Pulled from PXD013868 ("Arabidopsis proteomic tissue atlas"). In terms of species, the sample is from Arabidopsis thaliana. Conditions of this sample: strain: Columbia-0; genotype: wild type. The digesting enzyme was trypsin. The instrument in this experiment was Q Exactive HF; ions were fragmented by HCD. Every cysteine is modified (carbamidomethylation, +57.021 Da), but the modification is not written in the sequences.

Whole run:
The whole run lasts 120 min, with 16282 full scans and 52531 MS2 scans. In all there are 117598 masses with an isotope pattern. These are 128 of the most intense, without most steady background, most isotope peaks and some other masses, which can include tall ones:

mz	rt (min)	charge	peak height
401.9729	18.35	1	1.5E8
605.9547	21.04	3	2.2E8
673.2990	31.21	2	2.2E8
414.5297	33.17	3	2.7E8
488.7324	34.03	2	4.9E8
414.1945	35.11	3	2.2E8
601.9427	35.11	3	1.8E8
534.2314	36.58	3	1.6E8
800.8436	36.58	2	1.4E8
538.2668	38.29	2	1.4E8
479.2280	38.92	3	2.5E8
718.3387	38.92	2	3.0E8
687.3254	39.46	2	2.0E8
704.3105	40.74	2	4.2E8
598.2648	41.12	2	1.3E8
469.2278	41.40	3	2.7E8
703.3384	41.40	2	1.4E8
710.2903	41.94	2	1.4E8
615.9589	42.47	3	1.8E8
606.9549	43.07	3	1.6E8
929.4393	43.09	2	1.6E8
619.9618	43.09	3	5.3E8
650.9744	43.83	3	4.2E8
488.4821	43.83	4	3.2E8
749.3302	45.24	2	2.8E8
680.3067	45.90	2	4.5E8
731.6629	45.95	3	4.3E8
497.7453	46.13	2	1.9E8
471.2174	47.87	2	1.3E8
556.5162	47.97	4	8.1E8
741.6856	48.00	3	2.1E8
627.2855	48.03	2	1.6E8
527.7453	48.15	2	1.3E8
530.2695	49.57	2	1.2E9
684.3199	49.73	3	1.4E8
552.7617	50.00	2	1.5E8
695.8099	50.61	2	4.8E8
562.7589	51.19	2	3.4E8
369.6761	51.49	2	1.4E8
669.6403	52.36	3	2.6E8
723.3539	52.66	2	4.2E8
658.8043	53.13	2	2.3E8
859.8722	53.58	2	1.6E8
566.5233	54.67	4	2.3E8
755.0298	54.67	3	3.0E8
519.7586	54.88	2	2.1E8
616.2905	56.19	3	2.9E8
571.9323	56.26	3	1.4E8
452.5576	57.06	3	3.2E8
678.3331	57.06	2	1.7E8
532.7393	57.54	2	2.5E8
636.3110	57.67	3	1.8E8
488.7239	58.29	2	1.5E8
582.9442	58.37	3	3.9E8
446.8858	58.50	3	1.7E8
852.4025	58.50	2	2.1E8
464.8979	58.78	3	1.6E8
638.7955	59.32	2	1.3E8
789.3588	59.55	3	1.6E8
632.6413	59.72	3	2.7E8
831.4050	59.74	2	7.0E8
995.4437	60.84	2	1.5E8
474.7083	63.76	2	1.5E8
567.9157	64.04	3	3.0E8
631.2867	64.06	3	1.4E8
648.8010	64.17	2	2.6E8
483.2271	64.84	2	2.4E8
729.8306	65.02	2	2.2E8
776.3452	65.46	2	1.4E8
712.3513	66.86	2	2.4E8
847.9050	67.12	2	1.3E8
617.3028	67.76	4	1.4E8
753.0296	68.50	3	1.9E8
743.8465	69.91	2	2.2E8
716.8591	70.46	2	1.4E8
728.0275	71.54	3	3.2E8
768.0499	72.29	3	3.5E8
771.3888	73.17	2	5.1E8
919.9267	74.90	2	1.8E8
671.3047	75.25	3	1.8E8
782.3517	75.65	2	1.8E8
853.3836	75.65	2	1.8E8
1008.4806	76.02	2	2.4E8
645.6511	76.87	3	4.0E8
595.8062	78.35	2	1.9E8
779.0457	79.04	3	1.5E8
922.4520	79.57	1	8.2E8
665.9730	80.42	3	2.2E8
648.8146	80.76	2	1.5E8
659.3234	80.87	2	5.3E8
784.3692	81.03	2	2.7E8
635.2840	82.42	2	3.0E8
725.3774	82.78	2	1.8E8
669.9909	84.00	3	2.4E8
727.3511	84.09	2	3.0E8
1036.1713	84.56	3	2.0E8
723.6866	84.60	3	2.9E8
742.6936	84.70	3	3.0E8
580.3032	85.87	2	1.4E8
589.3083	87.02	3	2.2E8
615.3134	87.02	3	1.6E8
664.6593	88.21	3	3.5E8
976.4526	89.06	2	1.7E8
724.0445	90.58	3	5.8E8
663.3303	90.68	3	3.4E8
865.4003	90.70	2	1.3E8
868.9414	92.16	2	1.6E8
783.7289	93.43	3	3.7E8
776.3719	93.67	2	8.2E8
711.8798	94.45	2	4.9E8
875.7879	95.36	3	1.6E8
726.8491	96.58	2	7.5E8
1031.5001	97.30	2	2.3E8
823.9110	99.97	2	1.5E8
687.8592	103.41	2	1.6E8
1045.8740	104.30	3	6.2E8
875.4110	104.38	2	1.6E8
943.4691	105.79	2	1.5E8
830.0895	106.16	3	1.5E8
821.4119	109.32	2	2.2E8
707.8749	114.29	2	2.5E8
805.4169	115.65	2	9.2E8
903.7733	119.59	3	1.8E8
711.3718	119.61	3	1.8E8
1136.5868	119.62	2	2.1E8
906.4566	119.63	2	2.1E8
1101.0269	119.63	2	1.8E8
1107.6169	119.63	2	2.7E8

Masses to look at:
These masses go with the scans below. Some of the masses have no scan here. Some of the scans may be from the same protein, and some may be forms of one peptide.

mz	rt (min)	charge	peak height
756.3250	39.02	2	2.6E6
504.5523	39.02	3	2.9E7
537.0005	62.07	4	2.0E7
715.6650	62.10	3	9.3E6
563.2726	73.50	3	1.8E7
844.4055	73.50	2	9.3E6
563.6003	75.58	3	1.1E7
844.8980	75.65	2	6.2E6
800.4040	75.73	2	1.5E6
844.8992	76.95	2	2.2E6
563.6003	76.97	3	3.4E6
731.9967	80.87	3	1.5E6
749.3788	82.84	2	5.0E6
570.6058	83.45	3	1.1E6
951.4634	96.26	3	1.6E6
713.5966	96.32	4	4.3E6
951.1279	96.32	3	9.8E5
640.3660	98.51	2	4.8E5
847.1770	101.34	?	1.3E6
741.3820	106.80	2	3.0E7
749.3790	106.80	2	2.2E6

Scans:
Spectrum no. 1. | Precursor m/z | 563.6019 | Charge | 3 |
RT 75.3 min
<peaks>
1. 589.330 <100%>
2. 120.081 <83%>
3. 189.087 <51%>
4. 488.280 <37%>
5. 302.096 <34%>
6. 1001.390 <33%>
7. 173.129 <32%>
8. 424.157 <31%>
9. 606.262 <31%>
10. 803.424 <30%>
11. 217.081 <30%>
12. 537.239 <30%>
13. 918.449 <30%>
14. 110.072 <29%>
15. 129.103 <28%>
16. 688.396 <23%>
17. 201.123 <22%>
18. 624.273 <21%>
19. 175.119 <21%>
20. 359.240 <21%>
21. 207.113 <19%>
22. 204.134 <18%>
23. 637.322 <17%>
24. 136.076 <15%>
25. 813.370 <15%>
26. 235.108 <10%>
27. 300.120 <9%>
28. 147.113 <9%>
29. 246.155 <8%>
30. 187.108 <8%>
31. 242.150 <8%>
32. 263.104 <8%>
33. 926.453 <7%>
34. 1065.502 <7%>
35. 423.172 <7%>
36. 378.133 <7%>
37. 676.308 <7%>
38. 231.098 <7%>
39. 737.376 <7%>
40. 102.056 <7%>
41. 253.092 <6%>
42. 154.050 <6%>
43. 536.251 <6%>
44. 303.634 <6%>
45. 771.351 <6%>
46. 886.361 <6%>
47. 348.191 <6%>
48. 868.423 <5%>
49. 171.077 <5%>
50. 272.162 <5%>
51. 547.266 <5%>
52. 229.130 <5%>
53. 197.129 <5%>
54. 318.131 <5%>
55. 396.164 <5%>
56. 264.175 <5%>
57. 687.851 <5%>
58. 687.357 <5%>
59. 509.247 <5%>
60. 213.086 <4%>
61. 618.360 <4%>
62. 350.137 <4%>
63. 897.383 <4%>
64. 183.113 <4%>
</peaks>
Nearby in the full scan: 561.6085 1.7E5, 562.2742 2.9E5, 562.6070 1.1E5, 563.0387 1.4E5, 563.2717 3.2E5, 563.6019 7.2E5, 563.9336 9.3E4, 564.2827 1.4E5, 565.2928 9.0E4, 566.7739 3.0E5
Peak labels:
- y1, 175.119
- y2, 246.155
- y3, 359.240
- y4, 488.280
- y5, 589.330
- y6, 688.396
- y7, 803.424
- y8, 918.449
- y9, 1065.502
- b2, 253.092
- b4, 424.157
- b5, 537.239
- b6, 624.273
- b8, 886.361
- b9, 1001.390
- y2-NH3, 229.130
- b6-H2O, 606.262
- b6-H2O²⁺, 303.634
- a4, 396.164
- a5, 509.247
- int(IS-CO), 173.129
- int(IS-H2O), 183.113
- int(IS), 201.123
- int(SF-CO), 207.113
- int(TE-H2O), 213.086
- int(TE), 231.098
- int(SF), 235.108
- int(FD), 263.104
- int(ISF), 348.191
- imm E, 102.056
- imm H, 110.072
- imm F, 120.081
Top hit: HN(deam)GNISFDDVTEIAR
Match confidence: 95%
From: Large ribosomal subunit protein uL11z (RPL12A, P50883) (or a close relative)

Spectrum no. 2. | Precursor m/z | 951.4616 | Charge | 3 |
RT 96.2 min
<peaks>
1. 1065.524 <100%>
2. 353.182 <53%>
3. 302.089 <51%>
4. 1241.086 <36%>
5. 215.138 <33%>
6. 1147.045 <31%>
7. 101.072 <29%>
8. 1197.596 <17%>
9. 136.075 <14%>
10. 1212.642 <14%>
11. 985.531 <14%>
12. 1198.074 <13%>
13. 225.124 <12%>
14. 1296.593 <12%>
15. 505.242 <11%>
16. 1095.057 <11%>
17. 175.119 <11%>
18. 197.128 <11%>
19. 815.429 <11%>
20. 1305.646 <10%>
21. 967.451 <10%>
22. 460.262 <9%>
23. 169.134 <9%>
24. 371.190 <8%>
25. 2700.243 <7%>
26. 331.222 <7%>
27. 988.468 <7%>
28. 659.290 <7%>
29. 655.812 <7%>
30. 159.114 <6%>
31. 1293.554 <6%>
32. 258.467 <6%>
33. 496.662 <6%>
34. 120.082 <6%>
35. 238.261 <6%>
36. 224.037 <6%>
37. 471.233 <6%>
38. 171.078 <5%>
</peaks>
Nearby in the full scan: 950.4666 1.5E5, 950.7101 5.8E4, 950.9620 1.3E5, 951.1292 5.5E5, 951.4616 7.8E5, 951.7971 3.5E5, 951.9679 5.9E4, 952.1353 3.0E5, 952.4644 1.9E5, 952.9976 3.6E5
Peak labels:
- y1, 175.119
- y2, 331.222
- y3, 460.262
- y11²⁺, 655.812
- y16²⁺, 967.451
- y19²⁺, 1147.045
- y20²⁺, 1197.596
- y21²⁺, 1241.086
- b3, 371.190
- b9, 1065.524
- y22-NH3²⁺, 1296.593
- b2-H2O, 225.124
- b3-H2O, 353.182
- a2, 215.138
- int(PV-CO), 169.134
- int(PV), 197.128
- imm Q, 101.072
- imm F, 120.082
- imm Y, 136.075
Top hit: ELQSTYPVFFLTDAGNEIHNDERR via the M+1 peak
Match confidence: 90%
From: Glycerophosphodiester phosphodiesterase GDPD2 (GDPD2, Q9FLM1)

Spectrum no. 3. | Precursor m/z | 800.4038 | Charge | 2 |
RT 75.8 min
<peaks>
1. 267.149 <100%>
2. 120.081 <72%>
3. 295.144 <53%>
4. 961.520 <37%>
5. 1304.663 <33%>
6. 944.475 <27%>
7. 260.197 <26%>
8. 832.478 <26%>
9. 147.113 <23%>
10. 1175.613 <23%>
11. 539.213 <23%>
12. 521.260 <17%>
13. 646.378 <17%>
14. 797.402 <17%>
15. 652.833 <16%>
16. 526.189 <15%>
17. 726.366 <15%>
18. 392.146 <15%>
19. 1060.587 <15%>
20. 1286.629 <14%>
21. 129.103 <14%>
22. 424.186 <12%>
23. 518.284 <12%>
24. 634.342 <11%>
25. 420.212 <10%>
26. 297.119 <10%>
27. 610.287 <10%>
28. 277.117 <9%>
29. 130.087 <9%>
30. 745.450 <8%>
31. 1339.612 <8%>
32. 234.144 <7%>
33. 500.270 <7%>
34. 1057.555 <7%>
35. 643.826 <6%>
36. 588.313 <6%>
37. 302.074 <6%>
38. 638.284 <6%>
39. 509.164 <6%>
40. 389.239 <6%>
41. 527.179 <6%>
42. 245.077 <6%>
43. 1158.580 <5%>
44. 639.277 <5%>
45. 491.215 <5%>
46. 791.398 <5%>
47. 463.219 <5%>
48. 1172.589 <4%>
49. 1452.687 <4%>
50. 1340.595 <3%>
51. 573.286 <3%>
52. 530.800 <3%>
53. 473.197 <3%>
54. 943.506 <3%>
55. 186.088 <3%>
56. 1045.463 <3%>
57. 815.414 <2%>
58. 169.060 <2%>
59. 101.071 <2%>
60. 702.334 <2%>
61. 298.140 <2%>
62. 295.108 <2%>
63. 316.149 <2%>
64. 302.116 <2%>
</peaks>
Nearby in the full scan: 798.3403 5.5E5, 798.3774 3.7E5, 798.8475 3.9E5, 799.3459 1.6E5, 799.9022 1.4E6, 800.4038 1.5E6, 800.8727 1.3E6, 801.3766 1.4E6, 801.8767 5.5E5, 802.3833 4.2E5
Peak labels:
- y1, 147.113
- y2, 260.197
- y3, 389.239
- y4, 518.284
- y5, 646.378
- y6, 745.450
- y7, 832.478
- y8, 961.520
- y9, 1060.587
- y9²⁺, 530.800
- y10, 1175.613
- y10²⁺, 588.313
- y11, 1304.663
- y11²⁺, 652.833
- y12²⁺, 726.366
- b2, 295.144
- b3, 424.186
- b4, 539.213
- b5, 638.284
- b11, 1339.612
- b12, 1452.687
- y1-H2O, 129.103
- y1-NH3, 130.087
- y4-H2O, 500.270
- y8-H2O, 943.506
- y10-NH3, 1158.580
- y11-H2O²⁺, 643.826
- a2, 267.149
- a5, 610.287
- int(ED), 245.077
- int(FE), 277.117
- int(VES-H2O), 298.140
- int(VES), 316.149
- int(FED), 392.146
- int(FEDV), 491.215
- imm F, 120.081
Top hit: FFEDVESVKEELK via the M+1 peak
Match confidence: 99%
From: Syntaxin-121 (SYP121, Q9ZSD4)

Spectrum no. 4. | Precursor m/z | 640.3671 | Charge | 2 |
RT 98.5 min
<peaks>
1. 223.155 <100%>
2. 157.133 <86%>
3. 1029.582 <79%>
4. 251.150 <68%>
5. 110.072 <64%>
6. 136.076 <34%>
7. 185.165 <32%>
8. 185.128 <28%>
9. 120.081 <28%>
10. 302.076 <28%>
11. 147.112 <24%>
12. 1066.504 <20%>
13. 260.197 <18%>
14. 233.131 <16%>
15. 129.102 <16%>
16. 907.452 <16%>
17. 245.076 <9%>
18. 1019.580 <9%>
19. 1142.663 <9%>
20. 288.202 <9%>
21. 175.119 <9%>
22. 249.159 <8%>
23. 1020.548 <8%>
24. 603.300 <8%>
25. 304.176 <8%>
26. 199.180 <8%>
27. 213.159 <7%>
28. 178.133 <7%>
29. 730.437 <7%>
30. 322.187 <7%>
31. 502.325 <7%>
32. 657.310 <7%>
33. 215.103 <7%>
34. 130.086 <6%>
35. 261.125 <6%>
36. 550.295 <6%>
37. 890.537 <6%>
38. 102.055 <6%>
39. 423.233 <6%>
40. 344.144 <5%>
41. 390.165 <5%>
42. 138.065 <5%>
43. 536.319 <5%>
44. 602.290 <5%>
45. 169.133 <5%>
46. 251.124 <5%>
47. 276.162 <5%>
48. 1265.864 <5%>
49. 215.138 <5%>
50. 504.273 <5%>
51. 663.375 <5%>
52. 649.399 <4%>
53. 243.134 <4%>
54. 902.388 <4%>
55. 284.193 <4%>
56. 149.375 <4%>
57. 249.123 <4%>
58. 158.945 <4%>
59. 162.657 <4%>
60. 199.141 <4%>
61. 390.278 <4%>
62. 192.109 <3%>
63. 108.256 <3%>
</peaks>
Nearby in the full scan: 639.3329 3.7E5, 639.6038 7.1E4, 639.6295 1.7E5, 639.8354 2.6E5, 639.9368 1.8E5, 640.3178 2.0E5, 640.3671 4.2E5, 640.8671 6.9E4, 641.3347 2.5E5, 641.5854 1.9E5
Peak labels:
- y1, 147.112
- y2, 260.197
- y4, 502.325
- y6, 730.437
- y7²⁺, 423.233
- y9, 1029.582
- y10, 1142.663
- b2, 251.150
- b3, 322.187
- b5, 550.295
- b6, 663.375
- b8, 907.452
- b9, 1020.548
- y1-H2O, 129.102
- y1-NH3, 130.086
- b3-H2O, 304.176
- a2, 223.155
- int(IA-CO), 157.133
- int(IA), 185.128
- int(EL-CO), 215.138
- int(EL), 243.134
- int(DE), 245.076
- int(DLD), 344.144
- imm E, 102.055
- imm H, 110.072
Top hit: HIALDLDELLK
Match confidence: 99%
From: hypothetical protein (At1g25320, A0A654ECT4)

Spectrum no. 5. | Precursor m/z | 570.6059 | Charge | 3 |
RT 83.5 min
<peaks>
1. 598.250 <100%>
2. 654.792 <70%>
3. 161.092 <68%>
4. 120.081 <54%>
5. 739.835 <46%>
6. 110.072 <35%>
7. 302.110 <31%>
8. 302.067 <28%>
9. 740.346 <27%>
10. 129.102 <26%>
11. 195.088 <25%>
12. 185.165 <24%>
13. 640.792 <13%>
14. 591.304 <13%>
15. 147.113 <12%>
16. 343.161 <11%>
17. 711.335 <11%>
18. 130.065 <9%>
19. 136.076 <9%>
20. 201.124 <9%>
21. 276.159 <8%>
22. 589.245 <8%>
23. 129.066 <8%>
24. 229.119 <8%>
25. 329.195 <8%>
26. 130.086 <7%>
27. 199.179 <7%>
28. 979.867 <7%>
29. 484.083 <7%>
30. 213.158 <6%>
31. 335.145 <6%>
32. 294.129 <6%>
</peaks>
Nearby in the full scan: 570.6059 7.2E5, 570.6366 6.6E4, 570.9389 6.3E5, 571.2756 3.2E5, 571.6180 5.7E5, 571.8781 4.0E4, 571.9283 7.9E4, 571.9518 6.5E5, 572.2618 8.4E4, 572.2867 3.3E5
Peak labels:
- y2, 161.092
- b2, 195.088
- b10²⁺, 598.250
- b11²⁺, 654.792
- b12²⁺, 711.335
- b4-H2O, 335.145
- b10-H2O²⁺, 589.245
- int(GA), 129.066
- imm H, 110.072
- imm F, 120.081
Top hit: GHGTWHFDQELLGAAA
Match confidence: 90%
From: Ferritin-3, chloroplastic (FER3, Q9LYN2)

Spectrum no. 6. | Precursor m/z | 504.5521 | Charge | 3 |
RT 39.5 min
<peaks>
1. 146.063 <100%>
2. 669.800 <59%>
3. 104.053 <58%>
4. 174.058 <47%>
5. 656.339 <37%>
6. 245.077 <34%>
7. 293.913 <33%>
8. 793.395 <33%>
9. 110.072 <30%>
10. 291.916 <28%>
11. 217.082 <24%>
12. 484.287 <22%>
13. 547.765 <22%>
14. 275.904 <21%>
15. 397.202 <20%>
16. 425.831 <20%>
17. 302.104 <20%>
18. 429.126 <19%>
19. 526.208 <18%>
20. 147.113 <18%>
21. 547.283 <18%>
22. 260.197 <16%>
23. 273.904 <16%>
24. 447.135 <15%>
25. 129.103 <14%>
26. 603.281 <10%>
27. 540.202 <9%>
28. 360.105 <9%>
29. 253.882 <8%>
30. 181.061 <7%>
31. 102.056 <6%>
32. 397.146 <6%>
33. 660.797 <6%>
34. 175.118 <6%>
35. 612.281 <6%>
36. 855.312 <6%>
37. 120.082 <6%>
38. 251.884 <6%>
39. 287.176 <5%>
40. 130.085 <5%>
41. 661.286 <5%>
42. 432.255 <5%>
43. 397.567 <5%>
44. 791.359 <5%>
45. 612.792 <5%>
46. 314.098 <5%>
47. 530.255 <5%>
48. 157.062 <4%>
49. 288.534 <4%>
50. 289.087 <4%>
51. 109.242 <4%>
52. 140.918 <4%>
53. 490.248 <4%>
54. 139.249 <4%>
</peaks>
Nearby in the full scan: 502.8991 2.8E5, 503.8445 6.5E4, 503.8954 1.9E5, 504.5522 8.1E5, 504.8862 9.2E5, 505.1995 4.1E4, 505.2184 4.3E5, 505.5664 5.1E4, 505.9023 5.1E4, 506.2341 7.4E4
Peak labels:
- y1, 147.113
- y2, 260.197
- y4, 484.287
- y6, 656.339
- y7, 793.395
- y7²⁺, 397.202
- y9²⁺, 490.248
- y10²⁺, 547.765
- y11²⁺, 612.281
- y12²⁺, 669.800
- b1, 174.058
- b2, 289.087
- y1-H2O, 129.103
- y1-NH3, 130.085
- y11-H2O²⁺, 603.281
- y12-H2O²⁺, 660.797
- y12-NH3²⁺, 661.286
- a1, 146.063
- int(DE-CO), 217.082
- int(DE), 245.077
- int(DED), 360.105
- int(HGDS), 397.146
- int(DEDS), 447.135
- imm E, 102.056
- imm M, 104.053
- imm H, 110.072
Top hit: (ac)-MDEDSVHGDSHLK
Match confidence: 99%
From: Reticulon-like protein (AT9943_LOCUS9324, A0A7G2EH36)

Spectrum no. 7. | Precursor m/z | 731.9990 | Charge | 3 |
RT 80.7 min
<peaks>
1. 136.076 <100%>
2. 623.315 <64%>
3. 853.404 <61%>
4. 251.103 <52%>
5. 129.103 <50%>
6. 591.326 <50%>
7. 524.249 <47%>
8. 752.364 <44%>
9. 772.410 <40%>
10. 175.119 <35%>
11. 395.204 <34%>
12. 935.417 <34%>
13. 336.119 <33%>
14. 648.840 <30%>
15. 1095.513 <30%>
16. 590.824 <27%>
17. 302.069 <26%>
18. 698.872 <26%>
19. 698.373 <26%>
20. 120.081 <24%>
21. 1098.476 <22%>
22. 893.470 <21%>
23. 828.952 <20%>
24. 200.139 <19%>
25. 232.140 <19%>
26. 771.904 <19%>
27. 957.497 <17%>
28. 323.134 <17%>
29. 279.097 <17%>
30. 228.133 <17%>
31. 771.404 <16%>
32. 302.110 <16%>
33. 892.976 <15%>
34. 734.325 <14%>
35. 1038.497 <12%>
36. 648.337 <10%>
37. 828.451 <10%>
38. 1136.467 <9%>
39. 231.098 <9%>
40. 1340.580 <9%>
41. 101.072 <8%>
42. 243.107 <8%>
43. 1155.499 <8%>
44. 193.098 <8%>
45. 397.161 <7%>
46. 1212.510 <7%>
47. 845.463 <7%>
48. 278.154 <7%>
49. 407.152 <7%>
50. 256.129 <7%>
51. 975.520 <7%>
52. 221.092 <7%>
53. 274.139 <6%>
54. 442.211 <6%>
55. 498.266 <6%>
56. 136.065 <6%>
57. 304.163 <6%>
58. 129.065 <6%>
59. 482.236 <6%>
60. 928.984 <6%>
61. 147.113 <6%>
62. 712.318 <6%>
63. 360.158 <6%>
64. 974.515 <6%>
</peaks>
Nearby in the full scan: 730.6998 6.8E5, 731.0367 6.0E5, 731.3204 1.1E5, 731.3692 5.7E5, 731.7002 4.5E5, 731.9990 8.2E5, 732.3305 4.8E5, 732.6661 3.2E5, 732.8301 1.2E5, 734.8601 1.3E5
Peak labels: nothing assigned
Top hit: no peptide assigned
Several fragments fit a peptide of similar m/z: KPESEYGSGYGGQTEVEYGR, 3+, precursor 731.66. Ions: y1 175.119, y2 232.140, y3 395.204, y4 524.249, y5 623.315, y7 853.404, b9 935.417, y10 1095.513, b10 1098.476, b11 1155.499, b12 1212.510, b13 1340.580

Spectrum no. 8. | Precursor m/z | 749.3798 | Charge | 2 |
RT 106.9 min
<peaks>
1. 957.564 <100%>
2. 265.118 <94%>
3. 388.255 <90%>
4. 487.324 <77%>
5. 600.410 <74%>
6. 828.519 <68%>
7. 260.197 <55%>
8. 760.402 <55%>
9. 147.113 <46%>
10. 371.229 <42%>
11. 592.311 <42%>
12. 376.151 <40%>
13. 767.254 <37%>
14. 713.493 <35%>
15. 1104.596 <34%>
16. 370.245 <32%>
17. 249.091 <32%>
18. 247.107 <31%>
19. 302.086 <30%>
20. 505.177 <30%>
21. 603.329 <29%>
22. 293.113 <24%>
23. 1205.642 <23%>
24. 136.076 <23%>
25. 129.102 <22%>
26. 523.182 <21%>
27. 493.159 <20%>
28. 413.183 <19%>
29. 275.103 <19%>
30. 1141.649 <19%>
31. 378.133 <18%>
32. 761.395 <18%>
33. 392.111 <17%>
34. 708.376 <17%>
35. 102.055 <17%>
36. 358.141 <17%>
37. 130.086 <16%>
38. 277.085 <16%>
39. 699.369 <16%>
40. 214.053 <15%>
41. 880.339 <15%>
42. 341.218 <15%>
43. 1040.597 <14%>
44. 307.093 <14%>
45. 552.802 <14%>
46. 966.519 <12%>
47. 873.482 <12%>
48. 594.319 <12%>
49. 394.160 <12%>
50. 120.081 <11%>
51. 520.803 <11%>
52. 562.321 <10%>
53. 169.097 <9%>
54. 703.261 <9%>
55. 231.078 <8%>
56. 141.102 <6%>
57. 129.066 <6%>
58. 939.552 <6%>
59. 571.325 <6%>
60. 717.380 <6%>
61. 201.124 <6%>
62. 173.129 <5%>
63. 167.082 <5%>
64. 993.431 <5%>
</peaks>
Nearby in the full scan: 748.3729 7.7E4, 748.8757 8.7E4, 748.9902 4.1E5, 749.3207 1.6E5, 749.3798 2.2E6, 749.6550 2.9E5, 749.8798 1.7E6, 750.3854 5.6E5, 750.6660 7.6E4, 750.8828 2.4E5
Peak labels:
- y1, 147.113
- y2, 260.197
- y3, 388.255
- y4, 487.324
- y5, 600.410
- y6, 713.493
- y7, 828.519
- y8, 957.564
- y9, 1104.596
- y9²⁺, 552.802
- y10, 1205.642
- y10²⁺, 603.329
- b2, 293.113
- b3, 394.160
- y1-H2O, 129.102
- y1-NH3, 130.086
- y3-H2O, 370.245
- y3-NH3, 371.229
- y8-H2O, 939.552
- y9-CH4SO, 1040.597
- y9-CH4SO²⁺, 520.803
- y10-CH4SO, 1141.649
- y10-CH4SO²⁺, 571.325
- y10-H2O²⁺, 594.319
- b2-H2O, 275.103
- b3-H2O, 376.151
- b4-H2O, 523.182
- b6-H2O, 767.254
- b7-H2O, 880.339
- b8-H2O, 993.431
- a1, 102.055
- a2, 265.118
- p-CH4SO²⁺, 717.380
- int(TM(ox)-H2O), 231.078
- int(TM(ox)), 249.091
- int(M(ox)E), 277.085
- int(LVQ), 341.218
- int(TM(ox)E), 378.133
- int(M(ox)ED), 392.111
- int(TM(ox)ED), 493.159
- imm Y, 136.076
Top hit: EYTM(ox)EDILVQLK
Match confidence: 99%
From: Ubiquitin-conjugating enzyme E2 variant 1D (UEV1D, Q9SVD7)

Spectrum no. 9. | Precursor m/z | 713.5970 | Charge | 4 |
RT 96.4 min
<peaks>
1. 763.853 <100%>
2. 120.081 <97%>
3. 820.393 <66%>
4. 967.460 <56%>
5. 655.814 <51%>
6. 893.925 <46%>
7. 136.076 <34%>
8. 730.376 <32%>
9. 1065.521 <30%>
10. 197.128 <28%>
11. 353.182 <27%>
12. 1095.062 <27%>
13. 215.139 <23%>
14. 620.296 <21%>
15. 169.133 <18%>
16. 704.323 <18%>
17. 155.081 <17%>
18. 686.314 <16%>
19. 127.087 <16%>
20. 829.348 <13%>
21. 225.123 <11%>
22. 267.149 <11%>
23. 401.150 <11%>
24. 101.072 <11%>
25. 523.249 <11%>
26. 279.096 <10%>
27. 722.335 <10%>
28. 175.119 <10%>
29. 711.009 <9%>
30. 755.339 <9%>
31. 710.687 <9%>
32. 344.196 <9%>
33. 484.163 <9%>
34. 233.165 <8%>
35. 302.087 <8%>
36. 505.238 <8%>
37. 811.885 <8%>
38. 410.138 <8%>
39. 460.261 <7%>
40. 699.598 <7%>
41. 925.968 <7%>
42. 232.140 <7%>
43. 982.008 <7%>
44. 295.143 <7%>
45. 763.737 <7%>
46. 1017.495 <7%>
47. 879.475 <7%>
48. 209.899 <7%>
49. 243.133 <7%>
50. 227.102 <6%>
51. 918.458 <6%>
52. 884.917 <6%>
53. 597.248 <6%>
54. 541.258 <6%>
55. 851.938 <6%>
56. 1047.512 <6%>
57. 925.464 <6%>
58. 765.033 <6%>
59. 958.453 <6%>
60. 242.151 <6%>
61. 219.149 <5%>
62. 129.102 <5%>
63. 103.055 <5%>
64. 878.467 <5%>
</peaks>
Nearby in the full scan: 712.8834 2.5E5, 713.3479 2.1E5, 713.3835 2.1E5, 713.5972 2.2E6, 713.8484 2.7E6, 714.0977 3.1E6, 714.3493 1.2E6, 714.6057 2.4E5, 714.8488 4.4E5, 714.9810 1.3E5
Peak labels:
- y1, 175.119
- y3, 460.261
- y10²⁺, 620.296
- y11²⁺, 655.814
- y13²⁺, 763.853
- y14²⁺, 820.393
- y15²⁺, 893.925
- y16²⁺, 967.460
- y18³⁺, 710.687
- y19³⁺, 765.033
- b2, 243.133
- b6, 722.335
- b8, 918.458
- b9, 1065.521
- y13-NH3²⁺, 755.339
- y14-NH3²⁺, 811.885
- y15-H2O²⁺, 884.917
- y16-H2O²⁺, 958.453
- b2-H2O, 225.123
- b3-H2O, 353.182
- b5-H2O, 541.258
- b6-H2O, 704.323
- b9-H2O, 1047.512
- a2, 215.139
- int(PV-CO), 169.133
- int(PV), 197.128
- int(LQ), 242.151
- int(FF-CO), 267.149
- int(FF), 295.143
- int(PVF), 344.196
- imm Q, 101.072
- imm F, 120.081
- imm Y, 136.076
Top hit: ELQSTYPVFFLTDAGNEIHNDERR
Match confidence: 90%
From: Glycerophosphodiester phosphodiesterase GDPD2 (GDPD2, Q9FLM1)

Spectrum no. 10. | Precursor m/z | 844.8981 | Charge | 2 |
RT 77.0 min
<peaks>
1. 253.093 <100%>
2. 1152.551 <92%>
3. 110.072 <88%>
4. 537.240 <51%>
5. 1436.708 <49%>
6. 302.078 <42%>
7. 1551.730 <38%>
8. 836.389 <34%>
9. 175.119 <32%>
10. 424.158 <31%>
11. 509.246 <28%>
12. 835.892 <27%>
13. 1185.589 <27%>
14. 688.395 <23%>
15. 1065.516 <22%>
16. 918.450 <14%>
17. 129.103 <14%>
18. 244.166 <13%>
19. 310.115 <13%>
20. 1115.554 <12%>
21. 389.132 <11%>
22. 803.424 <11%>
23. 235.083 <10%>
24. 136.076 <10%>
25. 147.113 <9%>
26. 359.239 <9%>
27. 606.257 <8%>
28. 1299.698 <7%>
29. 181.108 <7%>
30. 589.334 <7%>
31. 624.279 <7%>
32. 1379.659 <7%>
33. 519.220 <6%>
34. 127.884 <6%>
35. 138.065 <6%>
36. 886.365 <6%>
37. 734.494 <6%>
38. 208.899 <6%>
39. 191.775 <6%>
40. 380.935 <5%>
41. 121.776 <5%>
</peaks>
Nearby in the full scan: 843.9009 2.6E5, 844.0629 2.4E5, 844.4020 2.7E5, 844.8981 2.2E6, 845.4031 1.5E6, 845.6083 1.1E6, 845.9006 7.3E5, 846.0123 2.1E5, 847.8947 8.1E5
Same neutral mass as scan 1, in a different charge state, but 2 min later. The peaks in common include that scan's b8, y1, y3, y5, y6, y7, y8 and y9.
Peak labels:
- y1, 175.119
- y3, 359.239
- y5, 589.334
- y6, 688.395
- y7, 803.424
- y8, 918.450
- y9, 1065.516
- y10, 1152.551
- y12, 1379.659
- y13, 1436.708
- y14, 1551.730
- b2, 253.093
- b3, 310.115
- b4, 424.158
- b5, 537.240
- b6, 624.279
- b8, 886.365
- b2-H2O, 235.083
- b6-H2O, 606.257
- a5, 509.246
- p-H2O²⁺, 835.892
- p-NH3²⁺, 836.389
- imm H, 110.072
Top hit: HN(deam)GNISFDDVTEIAR
Match confidence: 99%
From: Large ribosomal subunit protein uL11z (RPL12A, P50883) (or a close relative)

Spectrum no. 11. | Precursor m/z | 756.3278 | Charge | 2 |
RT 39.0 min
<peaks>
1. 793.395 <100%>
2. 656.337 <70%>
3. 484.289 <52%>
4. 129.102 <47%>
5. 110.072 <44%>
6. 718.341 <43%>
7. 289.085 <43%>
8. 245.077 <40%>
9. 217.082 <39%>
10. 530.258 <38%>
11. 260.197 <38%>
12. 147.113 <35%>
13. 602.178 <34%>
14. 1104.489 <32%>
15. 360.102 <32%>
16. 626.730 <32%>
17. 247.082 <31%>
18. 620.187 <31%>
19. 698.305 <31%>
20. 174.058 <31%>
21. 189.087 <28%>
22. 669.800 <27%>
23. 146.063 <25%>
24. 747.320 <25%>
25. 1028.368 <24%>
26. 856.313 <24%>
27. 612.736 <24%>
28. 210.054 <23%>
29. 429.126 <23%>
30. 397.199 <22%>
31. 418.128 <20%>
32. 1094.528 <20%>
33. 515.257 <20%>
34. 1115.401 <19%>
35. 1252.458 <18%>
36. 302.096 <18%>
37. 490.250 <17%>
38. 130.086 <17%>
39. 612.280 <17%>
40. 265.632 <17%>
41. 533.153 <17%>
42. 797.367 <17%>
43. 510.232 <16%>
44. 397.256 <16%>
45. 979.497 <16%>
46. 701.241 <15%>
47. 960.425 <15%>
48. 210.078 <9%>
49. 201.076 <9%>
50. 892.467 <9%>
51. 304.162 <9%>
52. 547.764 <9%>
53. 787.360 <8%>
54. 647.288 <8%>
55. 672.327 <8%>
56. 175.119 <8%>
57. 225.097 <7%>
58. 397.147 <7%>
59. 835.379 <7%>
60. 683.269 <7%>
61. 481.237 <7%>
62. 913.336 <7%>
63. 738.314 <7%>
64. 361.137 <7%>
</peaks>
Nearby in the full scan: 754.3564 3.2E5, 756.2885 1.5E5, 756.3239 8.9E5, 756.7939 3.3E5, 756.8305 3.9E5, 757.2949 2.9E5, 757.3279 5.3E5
Same neutral mass as scan 6, at another charge and at about the same time. Recurring here: that scan's y4, y6, y7, y7²⁺, y9²⁺, y10²⁺, y11²⁺ and y12²⁺.
Peak labels:
- y1, 147.113
- y2, 260.197
- y3, 397.256
- y4, 484.289
- y6, 656.337
- y7, 793.395
- y7²⁺, 397.199
- y8, 892.467
- y9, 979.497
- y9²⁺, 490.250
- y10, 1094.528
- y10²⁺, 547.764
- y11²⁺, 612.280
- y12²⁺, 669.800
- b1, 174.058
- b2, 289.085
- b3, 418.128
- b4, 533.153
- b5, 620.187
- b7, 856.313
- b8, 913.336
- b9, 1028.368
- b10, 1115.401
- b11, 1252.458
- b11²⁺, 626.730
- b12²⁺, 683.269
- y1-H2O, 129.102
- y1-NH3, 130.086
- b5-H2O, 602.178
- b6-H2O, 701.241
- a1, 146.063
- p-H2O²⁺, 747.320
- int(DE-CO), 217.082
- int(SH), 225.097
- int(DE), 245.077
- int(DED), 360.102
- int(HGDS), 397.147
- imm H, 110.072
Top hit: (ac)-MDEDSVHGDSHLK
Match confidence: 99%
From: Reticulon-like protein (AT9943_LOCUS9324, A0A7G2EH36)

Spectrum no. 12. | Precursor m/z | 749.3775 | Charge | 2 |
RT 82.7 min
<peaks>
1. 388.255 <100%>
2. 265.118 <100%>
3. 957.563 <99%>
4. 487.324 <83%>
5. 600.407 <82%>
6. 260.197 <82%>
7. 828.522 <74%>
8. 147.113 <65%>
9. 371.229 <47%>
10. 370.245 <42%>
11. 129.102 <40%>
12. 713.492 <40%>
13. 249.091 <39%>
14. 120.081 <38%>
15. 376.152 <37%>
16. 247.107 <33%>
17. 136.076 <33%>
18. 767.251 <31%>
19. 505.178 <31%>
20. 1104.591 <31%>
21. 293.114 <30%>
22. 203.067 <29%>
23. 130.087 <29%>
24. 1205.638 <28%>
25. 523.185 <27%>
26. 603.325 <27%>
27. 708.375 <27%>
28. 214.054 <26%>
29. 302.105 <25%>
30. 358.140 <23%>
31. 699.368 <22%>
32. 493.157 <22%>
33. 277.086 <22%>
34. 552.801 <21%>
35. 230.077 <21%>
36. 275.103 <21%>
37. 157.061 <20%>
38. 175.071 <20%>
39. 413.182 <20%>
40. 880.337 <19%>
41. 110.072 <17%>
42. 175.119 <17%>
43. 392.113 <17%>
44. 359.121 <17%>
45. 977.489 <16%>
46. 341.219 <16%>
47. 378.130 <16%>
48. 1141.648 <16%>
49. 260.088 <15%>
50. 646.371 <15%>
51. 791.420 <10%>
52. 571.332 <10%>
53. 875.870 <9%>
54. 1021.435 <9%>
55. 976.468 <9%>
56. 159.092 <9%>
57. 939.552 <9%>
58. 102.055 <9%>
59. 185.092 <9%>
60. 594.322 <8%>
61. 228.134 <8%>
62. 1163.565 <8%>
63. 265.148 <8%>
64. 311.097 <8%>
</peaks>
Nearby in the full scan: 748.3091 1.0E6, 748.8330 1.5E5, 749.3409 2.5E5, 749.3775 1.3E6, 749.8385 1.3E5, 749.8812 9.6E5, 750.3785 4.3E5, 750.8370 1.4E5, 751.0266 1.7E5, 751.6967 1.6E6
Same precursor as scan 8, but 24 min earlier. Recurring here: that scan's y5, y6, y7, y8, y9, y9²⁺, y10 and y10²⁺.
Peak labels:
- y1, 147.113
- y2, 260.197
- y3, 388.255
- y4, 487.324
- y5, 600.407
- y6, 713.492
- y7, 828.522
- y8, 957.563
- y9, 1104.591
- y9²⁺, 552.801
- y10, 1205.638
- y10²⁺, 603.325
- b2, 293.114
- y1-H2O, 129.102
- y1-NH3, 130.087
- y3-H2O, 370.245
- y3-NH3, 371.229
- y8-H2O, 939.552
- y10-CH4SO, 1141.648
- y10-H2O²⁺, 594.322
- b2-H2O, 275.103
- b3-H2O, 376.152
- b4-H2O, 523.185
- b6-H2O, 767.251
- b7-H2O, 880.337
- a1, 102.055
- a2, 265.118
- int(VQ), 228.134
- int(TM(ox)), 249.091
- int(M(ox)E), 277.086
- int(LVQ), 341.219
- int(TM(ox)E), 378.130
- int(M(ox)ED), 392.113
- int(TM(ox)ED), 493.157
- imm Y, 136.076
Top hit: EYTM(ox)EDILVQLK
Match confidence: 99%
From: Ubiquitin-conjugating enzyme E2 variant 1D (UEV1D, Q9SVD7)

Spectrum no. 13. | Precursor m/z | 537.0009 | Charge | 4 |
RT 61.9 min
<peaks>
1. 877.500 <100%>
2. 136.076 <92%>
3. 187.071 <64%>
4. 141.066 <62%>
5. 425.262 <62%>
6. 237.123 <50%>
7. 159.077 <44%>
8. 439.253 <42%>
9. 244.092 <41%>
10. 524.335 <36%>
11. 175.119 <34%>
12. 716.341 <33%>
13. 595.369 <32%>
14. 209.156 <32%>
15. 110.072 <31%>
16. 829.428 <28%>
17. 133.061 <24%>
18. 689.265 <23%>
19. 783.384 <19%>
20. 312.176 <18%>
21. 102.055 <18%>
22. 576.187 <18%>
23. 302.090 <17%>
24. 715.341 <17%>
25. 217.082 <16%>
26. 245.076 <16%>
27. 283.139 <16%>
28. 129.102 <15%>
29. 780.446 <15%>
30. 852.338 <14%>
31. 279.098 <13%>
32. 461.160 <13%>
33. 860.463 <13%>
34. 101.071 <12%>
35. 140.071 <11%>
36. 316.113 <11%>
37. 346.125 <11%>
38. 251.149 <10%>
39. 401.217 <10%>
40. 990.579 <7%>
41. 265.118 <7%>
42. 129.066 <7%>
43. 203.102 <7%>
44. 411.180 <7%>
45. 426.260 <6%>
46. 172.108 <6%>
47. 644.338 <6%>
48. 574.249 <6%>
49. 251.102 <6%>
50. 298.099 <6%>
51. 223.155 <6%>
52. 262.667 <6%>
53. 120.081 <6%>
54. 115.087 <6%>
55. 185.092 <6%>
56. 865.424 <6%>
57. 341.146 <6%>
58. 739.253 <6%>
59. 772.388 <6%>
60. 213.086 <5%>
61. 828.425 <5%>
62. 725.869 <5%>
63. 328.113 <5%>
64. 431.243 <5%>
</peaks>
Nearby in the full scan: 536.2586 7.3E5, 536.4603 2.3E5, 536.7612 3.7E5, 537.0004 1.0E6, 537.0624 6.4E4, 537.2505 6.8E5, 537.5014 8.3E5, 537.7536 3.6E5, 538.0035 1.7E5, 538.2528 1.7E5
Peak labels:
- y1, 175.119
- y2, 312.176
- y3, 425.262
- y4, 524.335
- y4²⁺, 262.667
- y5, 595.369
- y7, 780.446
- y8, 877.500
- y8²⁺, 439.253
- y9, 990.579
- y11²⁺, 644.338
- y12²⁺, 725.869
- y13²⁺, 783.384
- b2, 187.071
- b3, 316.113
- y8-NH3, 860.463
- b3-H2O, 298.099
- a2, 159.077
- int(DE-CO), 217.082
- int(HI-CO), 223.155
- int(TY-CO), 237.123
- int(DE), 245.076
- int(YD-CO), 251.102
- int(HI), 251.149
- int(TY), 265.118
- int(YD), 279.098
- int(PGQ), 283.139
- int(DET-H2O), 328.113
- int(DET), 346.125
- int(CHI), 411.180
- int(YCH), 461.160
- int(DYCH), 576.187
- imm Q, 101.071
- imm E, 102.055
- imm H, 110.072
- imm Y, 136.076
Top hit: ADETYDYCHIPGQAVLHR
Match confidence: 99%
From: 2-oxoglutarate and iron-dependent oxygenase domain-containing protein CP2 (CP2, P0DO23)

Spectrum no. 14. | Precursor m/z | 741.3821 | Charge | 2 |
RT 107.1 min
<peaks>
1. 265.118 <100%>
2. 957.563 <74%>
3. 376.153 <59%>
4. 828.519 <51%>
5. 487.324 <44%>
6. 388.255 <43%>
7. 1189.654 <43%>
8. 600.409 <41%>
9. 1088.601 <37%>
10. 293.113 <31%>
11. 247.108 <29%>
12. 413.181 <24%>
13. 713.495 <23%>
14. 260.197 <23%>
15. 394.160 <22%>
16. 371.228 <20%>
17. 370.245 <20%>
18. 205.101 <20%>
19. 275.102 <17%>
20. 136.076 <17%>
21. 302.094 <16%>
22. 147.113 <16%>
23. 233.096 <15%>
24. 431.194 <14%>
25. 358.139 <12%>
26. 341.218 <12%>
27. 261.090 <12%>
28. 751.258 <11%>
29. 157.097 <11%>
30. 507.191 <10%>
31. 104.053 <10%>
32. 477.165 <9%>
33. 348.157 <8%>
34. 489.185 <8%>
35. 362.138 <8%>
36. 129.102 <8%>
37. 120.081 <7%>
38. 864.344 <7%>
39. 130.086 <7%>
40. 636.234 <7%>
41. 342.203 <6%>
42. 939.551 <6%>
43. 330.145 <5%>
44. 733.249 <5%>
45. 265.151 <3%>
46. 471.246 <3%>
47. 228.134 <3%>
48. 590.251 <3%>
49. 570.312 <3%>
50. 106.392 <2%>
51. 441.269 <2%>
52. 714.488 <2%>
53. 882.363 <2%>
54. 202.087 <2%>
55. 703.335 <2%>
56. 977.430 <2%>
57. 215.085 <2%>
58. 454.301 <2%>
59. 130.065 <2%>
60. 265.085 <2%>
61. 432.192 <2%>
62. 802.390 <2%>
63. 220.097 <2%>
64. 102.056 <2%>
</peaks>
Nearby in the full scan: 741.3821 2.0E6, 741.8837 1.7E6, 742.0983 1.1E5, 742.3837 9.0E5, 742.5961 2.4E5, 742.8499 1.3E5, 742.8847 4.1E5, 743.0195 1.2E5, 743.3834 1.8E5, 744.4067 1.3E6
Relative to scan 12, this peptide measures about 15.99 Da lighter. The peaks in common include scan 12's y1, y2, y3, y4, y5, y6, y7 and y8. Shifted by that mass: scan 12's y9 to 1088.601, y10 to 1189.654.
Peak labels:
- y1, 147.113
- y2, 260.197
- y3, 388.255
- y4, 487.324
- y5, 600.409
- y6, 713.495
- y7, 828.519
- y8, 957.563
- y9, 1088.601
- y10, 1189.654
- b2, 293.113
- b3, 394.160
- b7, 882.363
- y1-H2O, 129.102
- y1-NH3, 130.086
- y3-H2O, 370.245
- y3-NH3, 371.228
- y8-H2O, 939.551
- b2-H2O, 275.102
- b3-H2O, 376.153
- b4-H2O, 507.191
- b5-H2O, 636.234
- b6-H2O, 751.258
- b7-H2O, 864.344
- b8-H2O, 977.430
- a1, 102.056
- a2, 265.118
- int(TM-CO), 205.101
- int(TM-H2O), 215.085
- int(VQ), 228.134
- int(TM), 233.096
- int(ME), 261.090
- int(LVQ), 341.218
- int(DIL), 342.203
- int(TME), 362.138
- int(DILV), 441.269
- int(ILVQ), 454.301
- int(EDIL), 471.246
- int(TMED), 477.165
- imm M, 104.053
- imm Y, 136.076
Top hit: EYTMEDILVQLK
Match confidence: 99%
From: Ubiquitin-conjugating enzyme E2 variant 1D (UEV1D, Q9SVD7)

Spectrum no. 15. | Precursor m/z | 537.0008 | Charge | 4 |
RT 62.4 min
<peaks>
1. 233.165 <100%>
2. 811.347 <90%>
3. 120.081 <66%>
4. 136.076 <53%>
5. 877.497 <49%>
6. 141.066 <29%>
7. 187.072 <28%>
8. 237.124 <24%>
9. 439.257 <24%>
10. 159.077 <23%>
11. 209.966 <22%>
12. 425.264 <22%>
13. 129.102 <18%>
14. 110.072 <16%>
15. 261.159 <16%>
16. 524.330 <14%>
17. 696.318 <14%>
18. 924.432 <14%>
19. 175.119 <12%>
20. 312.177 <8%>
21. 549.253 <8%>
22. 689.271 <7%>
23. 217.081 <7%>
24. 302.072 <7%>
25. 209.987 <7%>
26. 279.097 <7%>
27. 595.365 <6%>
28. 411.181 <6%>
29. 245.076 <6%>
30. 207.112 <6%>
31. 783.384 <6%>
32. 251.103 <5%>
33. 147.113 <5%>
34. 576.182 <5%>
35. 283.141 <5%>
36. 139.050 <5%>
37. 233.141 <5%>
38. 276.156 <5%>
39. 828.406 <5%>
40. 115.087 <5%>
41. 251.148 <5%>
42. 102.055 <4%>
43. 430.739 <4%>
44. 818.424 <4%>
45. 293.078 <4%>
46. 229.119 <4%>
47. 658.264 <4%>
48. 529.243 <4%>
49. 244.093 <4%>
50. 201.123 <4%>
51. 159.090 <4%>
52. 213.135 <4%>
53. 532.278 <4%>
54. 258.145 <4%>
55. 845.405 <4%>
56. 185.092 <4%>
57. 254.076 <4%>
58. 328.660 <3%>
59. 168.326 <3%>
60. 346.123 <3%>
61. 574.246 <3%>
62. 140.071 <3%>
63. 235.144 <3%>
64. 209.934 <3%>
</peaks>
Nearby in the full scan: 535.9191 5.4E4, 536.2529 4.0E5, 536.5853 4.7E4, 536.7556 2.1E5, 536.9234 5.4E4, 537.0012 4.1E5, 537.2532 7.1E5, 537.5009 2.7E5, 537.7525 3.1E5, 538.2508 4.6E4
The same precursor as scan 13. Recurring here: that scan's y1, y2, y3, y4, y5, y8, y8²⁺ and y13²⁺.
Peak labels:
- y1, 175.119
- y2, 312.177
- y3, 425.264
- y3²⁺, 213.135
- y4, 524.330
- y5, 595.365
- y8, 877.497
- y8²⁺, 439.257
- y13²⁺, 783.384
- b2, 187.072
- y8-NH3²⁺, 430.739
- a2, 159.077
- int(DE-CO), 217.081
- int(DE), 245.076
- int(YD-CO), 251.103
- int(HI), 251.148
- int(YD), 279.097
- int(PGQ), 283.141
- int(DET), 346.123
- int(CHI), 411.181
- int(YCHI), 574.246
- imm E, 102.055
- imm H, 110.072
- imm Y, 136.076
Top hit: ADETYDYCHIPGQAVLHR
Match confidence: 90%
From: 2-oxoglutarate and iron-dependent oxygenase domain-containing protein CP2 (CP2, P0DO23)
Probably co-isolated: FIDFSGEEK, 2+, precursor 536.25. Ions: y1 147.113, b2 261.159, y2 276.156, y5 549.253, y6 696.318, y7 811.347, y8 924.432

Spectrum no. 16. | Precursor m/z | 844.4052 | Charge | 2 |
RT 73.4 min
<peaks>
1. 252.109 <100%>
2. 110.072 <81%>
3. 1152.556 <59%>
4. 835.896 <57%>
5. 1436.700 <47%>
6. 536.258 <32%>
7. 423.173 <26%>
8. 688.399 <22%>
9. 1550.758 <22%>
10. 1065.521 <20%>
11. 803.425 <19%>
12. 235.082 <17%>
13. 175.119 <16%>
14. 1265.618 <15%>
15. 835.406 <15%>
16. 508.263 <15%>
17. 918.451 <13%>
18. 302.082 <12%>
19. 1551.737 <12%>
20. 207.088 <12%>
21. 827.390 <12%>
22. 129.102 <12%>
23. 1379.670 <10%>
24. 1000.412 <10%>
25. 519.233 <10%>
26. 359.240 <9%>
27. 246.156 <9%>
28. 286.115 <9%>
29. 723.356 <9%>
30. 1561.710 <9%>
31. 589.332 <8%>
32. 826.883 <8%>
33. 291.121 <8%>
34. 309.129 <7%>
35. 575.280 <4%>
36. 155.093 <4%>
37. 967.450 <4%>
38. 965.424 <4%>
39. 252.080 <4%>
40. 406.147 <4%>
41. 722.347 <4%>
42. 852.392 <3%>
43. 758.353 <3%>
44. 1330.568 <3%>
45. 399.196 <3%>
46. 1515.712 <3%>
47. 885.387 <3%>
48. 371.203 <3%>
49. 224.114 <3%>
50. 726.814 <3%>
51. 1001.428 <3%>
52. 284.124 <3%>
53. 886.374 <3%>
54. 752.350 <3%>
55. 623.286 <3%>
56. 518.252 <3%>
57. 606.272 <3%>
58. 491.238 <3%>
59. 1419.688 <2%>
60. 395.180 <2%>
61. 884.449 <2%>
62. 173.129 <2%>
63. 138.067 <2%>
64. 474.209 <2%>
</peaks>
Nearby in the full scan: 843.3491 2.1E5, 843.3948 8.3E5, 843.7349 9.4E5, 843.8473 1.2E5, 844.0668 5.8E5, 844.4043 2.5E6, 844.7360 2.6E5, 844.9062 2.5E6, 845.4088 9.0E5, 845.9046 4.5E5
Compared with scan 10, this peptide measures about 0.99 Da lighter. The peaks in common include scan 10's y5, y6, y7, y8, y9, y10, y12 and y13. Shifted by that mass: scan 10's b2 to 252.109, b3 to 309.129, b4 to 423.173, b5 to 536.258, b6 to 623.286.
Peak labels:
- y1, 175.119
- y2, 246.156
- y3, 359.240
- y5, 589.332
- y6, 688.399
- y7, 803.425
- y8, 918.451
- y9, 1065.521
- y10, 1152.556
- y12, 1379.670
- y13, 1436.700
- y14, 1550.758
- b2, 252.109
- b3, 309.129
- b4, 423.173
- b5, 536.258
- b6, 623.286
- b8, 885.387
- b9, 1000.412
- y13-NH3, 1419.688
- b2-NH3, 235.082
- b3-H2O, 291.121
- b4-NH3, 406.147
- b5-H2O, 518.252
- b5-NH3, 519.233
- b7-H2O, 752.350
- a2, 224.114
- a4, 395.180
- a5, 508.263
- p-H2O²⁺, 835.406
- p-NH3²⁺, 835.896
- int(NGN), 286.115
- int(NGNI), 399.196
- imm H, 110.072
Top hit: HNGNISFDDVTEIAR
Match confidence: 99%
From: Large ribosomal subunit protein uL11z (RPL12A, P50883) (or a close relative)

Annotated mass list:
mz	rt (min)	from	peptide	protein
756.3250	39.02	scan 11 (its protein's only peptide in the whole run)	(ac)-MDEDSVHGDSHLK	Reticulon-like protein (A0A7G2EH36) (rests on one peptide)
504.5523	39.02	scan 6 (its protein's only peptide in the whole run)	(ac)-MDEDSVHGDSHLK	Reticulon-like protein (A0A7G2EH36) (rests on one peptide)
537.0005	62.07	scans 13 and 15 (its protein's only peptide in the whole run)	ADETYDYCHIPGQAVLHR	CP2 (rests on one peptide)
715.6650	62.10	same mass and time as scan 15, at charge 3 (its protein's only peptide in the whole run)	ADETYDYCHIPGQAVLHR	CP2 (rests on one peptide)
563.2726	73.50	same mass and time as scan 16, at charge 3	HNGNISFDDVTEIAR	RPL12A (or a close relative)
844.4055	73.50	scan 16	HNGNISFDDVTEIAR	RPL12A (or a close relative)
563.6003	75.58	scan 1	HN(deam)GNISFDDVTEIAR	RPL12A (or a close relative)
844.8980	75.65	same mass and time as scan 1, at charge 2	HN(deam)GNISFDDVTEIAR	RPL12A (or a close relative)
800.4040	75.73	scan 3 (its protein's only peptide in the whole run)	FFEDVESVKEELK via the M+1 peak	SYP121 (rests on one peptide)
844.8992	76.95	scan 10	HN(deam)GNISFDDVTEIAR	RPL12A (or a close relative)
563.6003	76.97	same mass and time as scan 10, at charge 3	HN(deam)GNISFDDVTEIAR	RPL12A (or a close relative)
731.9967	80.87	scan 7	no label	-
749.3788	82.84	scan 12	EYTM(ox)EDILVQLK	UEV1D
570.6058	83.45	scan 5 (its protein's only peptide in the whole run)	GHGTWHFDQELLGAAA	FER3 (rests on one peptide)
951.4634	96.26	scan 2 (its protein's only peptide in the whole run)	ELQSTYPVFFLTDAGNEIHNDERR via the M+1 peak	GDPD2 (rests on one peptide)
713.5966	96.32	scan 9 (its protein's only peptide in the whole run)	ELQSTYPVFFLTDAGNEIHNDERR	GDPD2 (rests on one peptide)
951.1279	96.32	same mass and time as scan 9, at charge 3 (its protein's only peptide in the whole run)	ELQSTYPVFFLTDAGNEIHNDERR	GDPD2 (rests on one peptide)
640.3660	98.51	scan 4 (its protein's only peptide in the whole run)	HIALDLDELLK	hypothetical protein (A0A654ECT4) (rests on one peptide)
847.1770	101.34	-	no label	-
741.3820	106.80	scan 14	EYTMEDILVQLK	UEV1D
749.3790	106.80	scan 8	EYTM(ox)EDILVQLK	UEV1D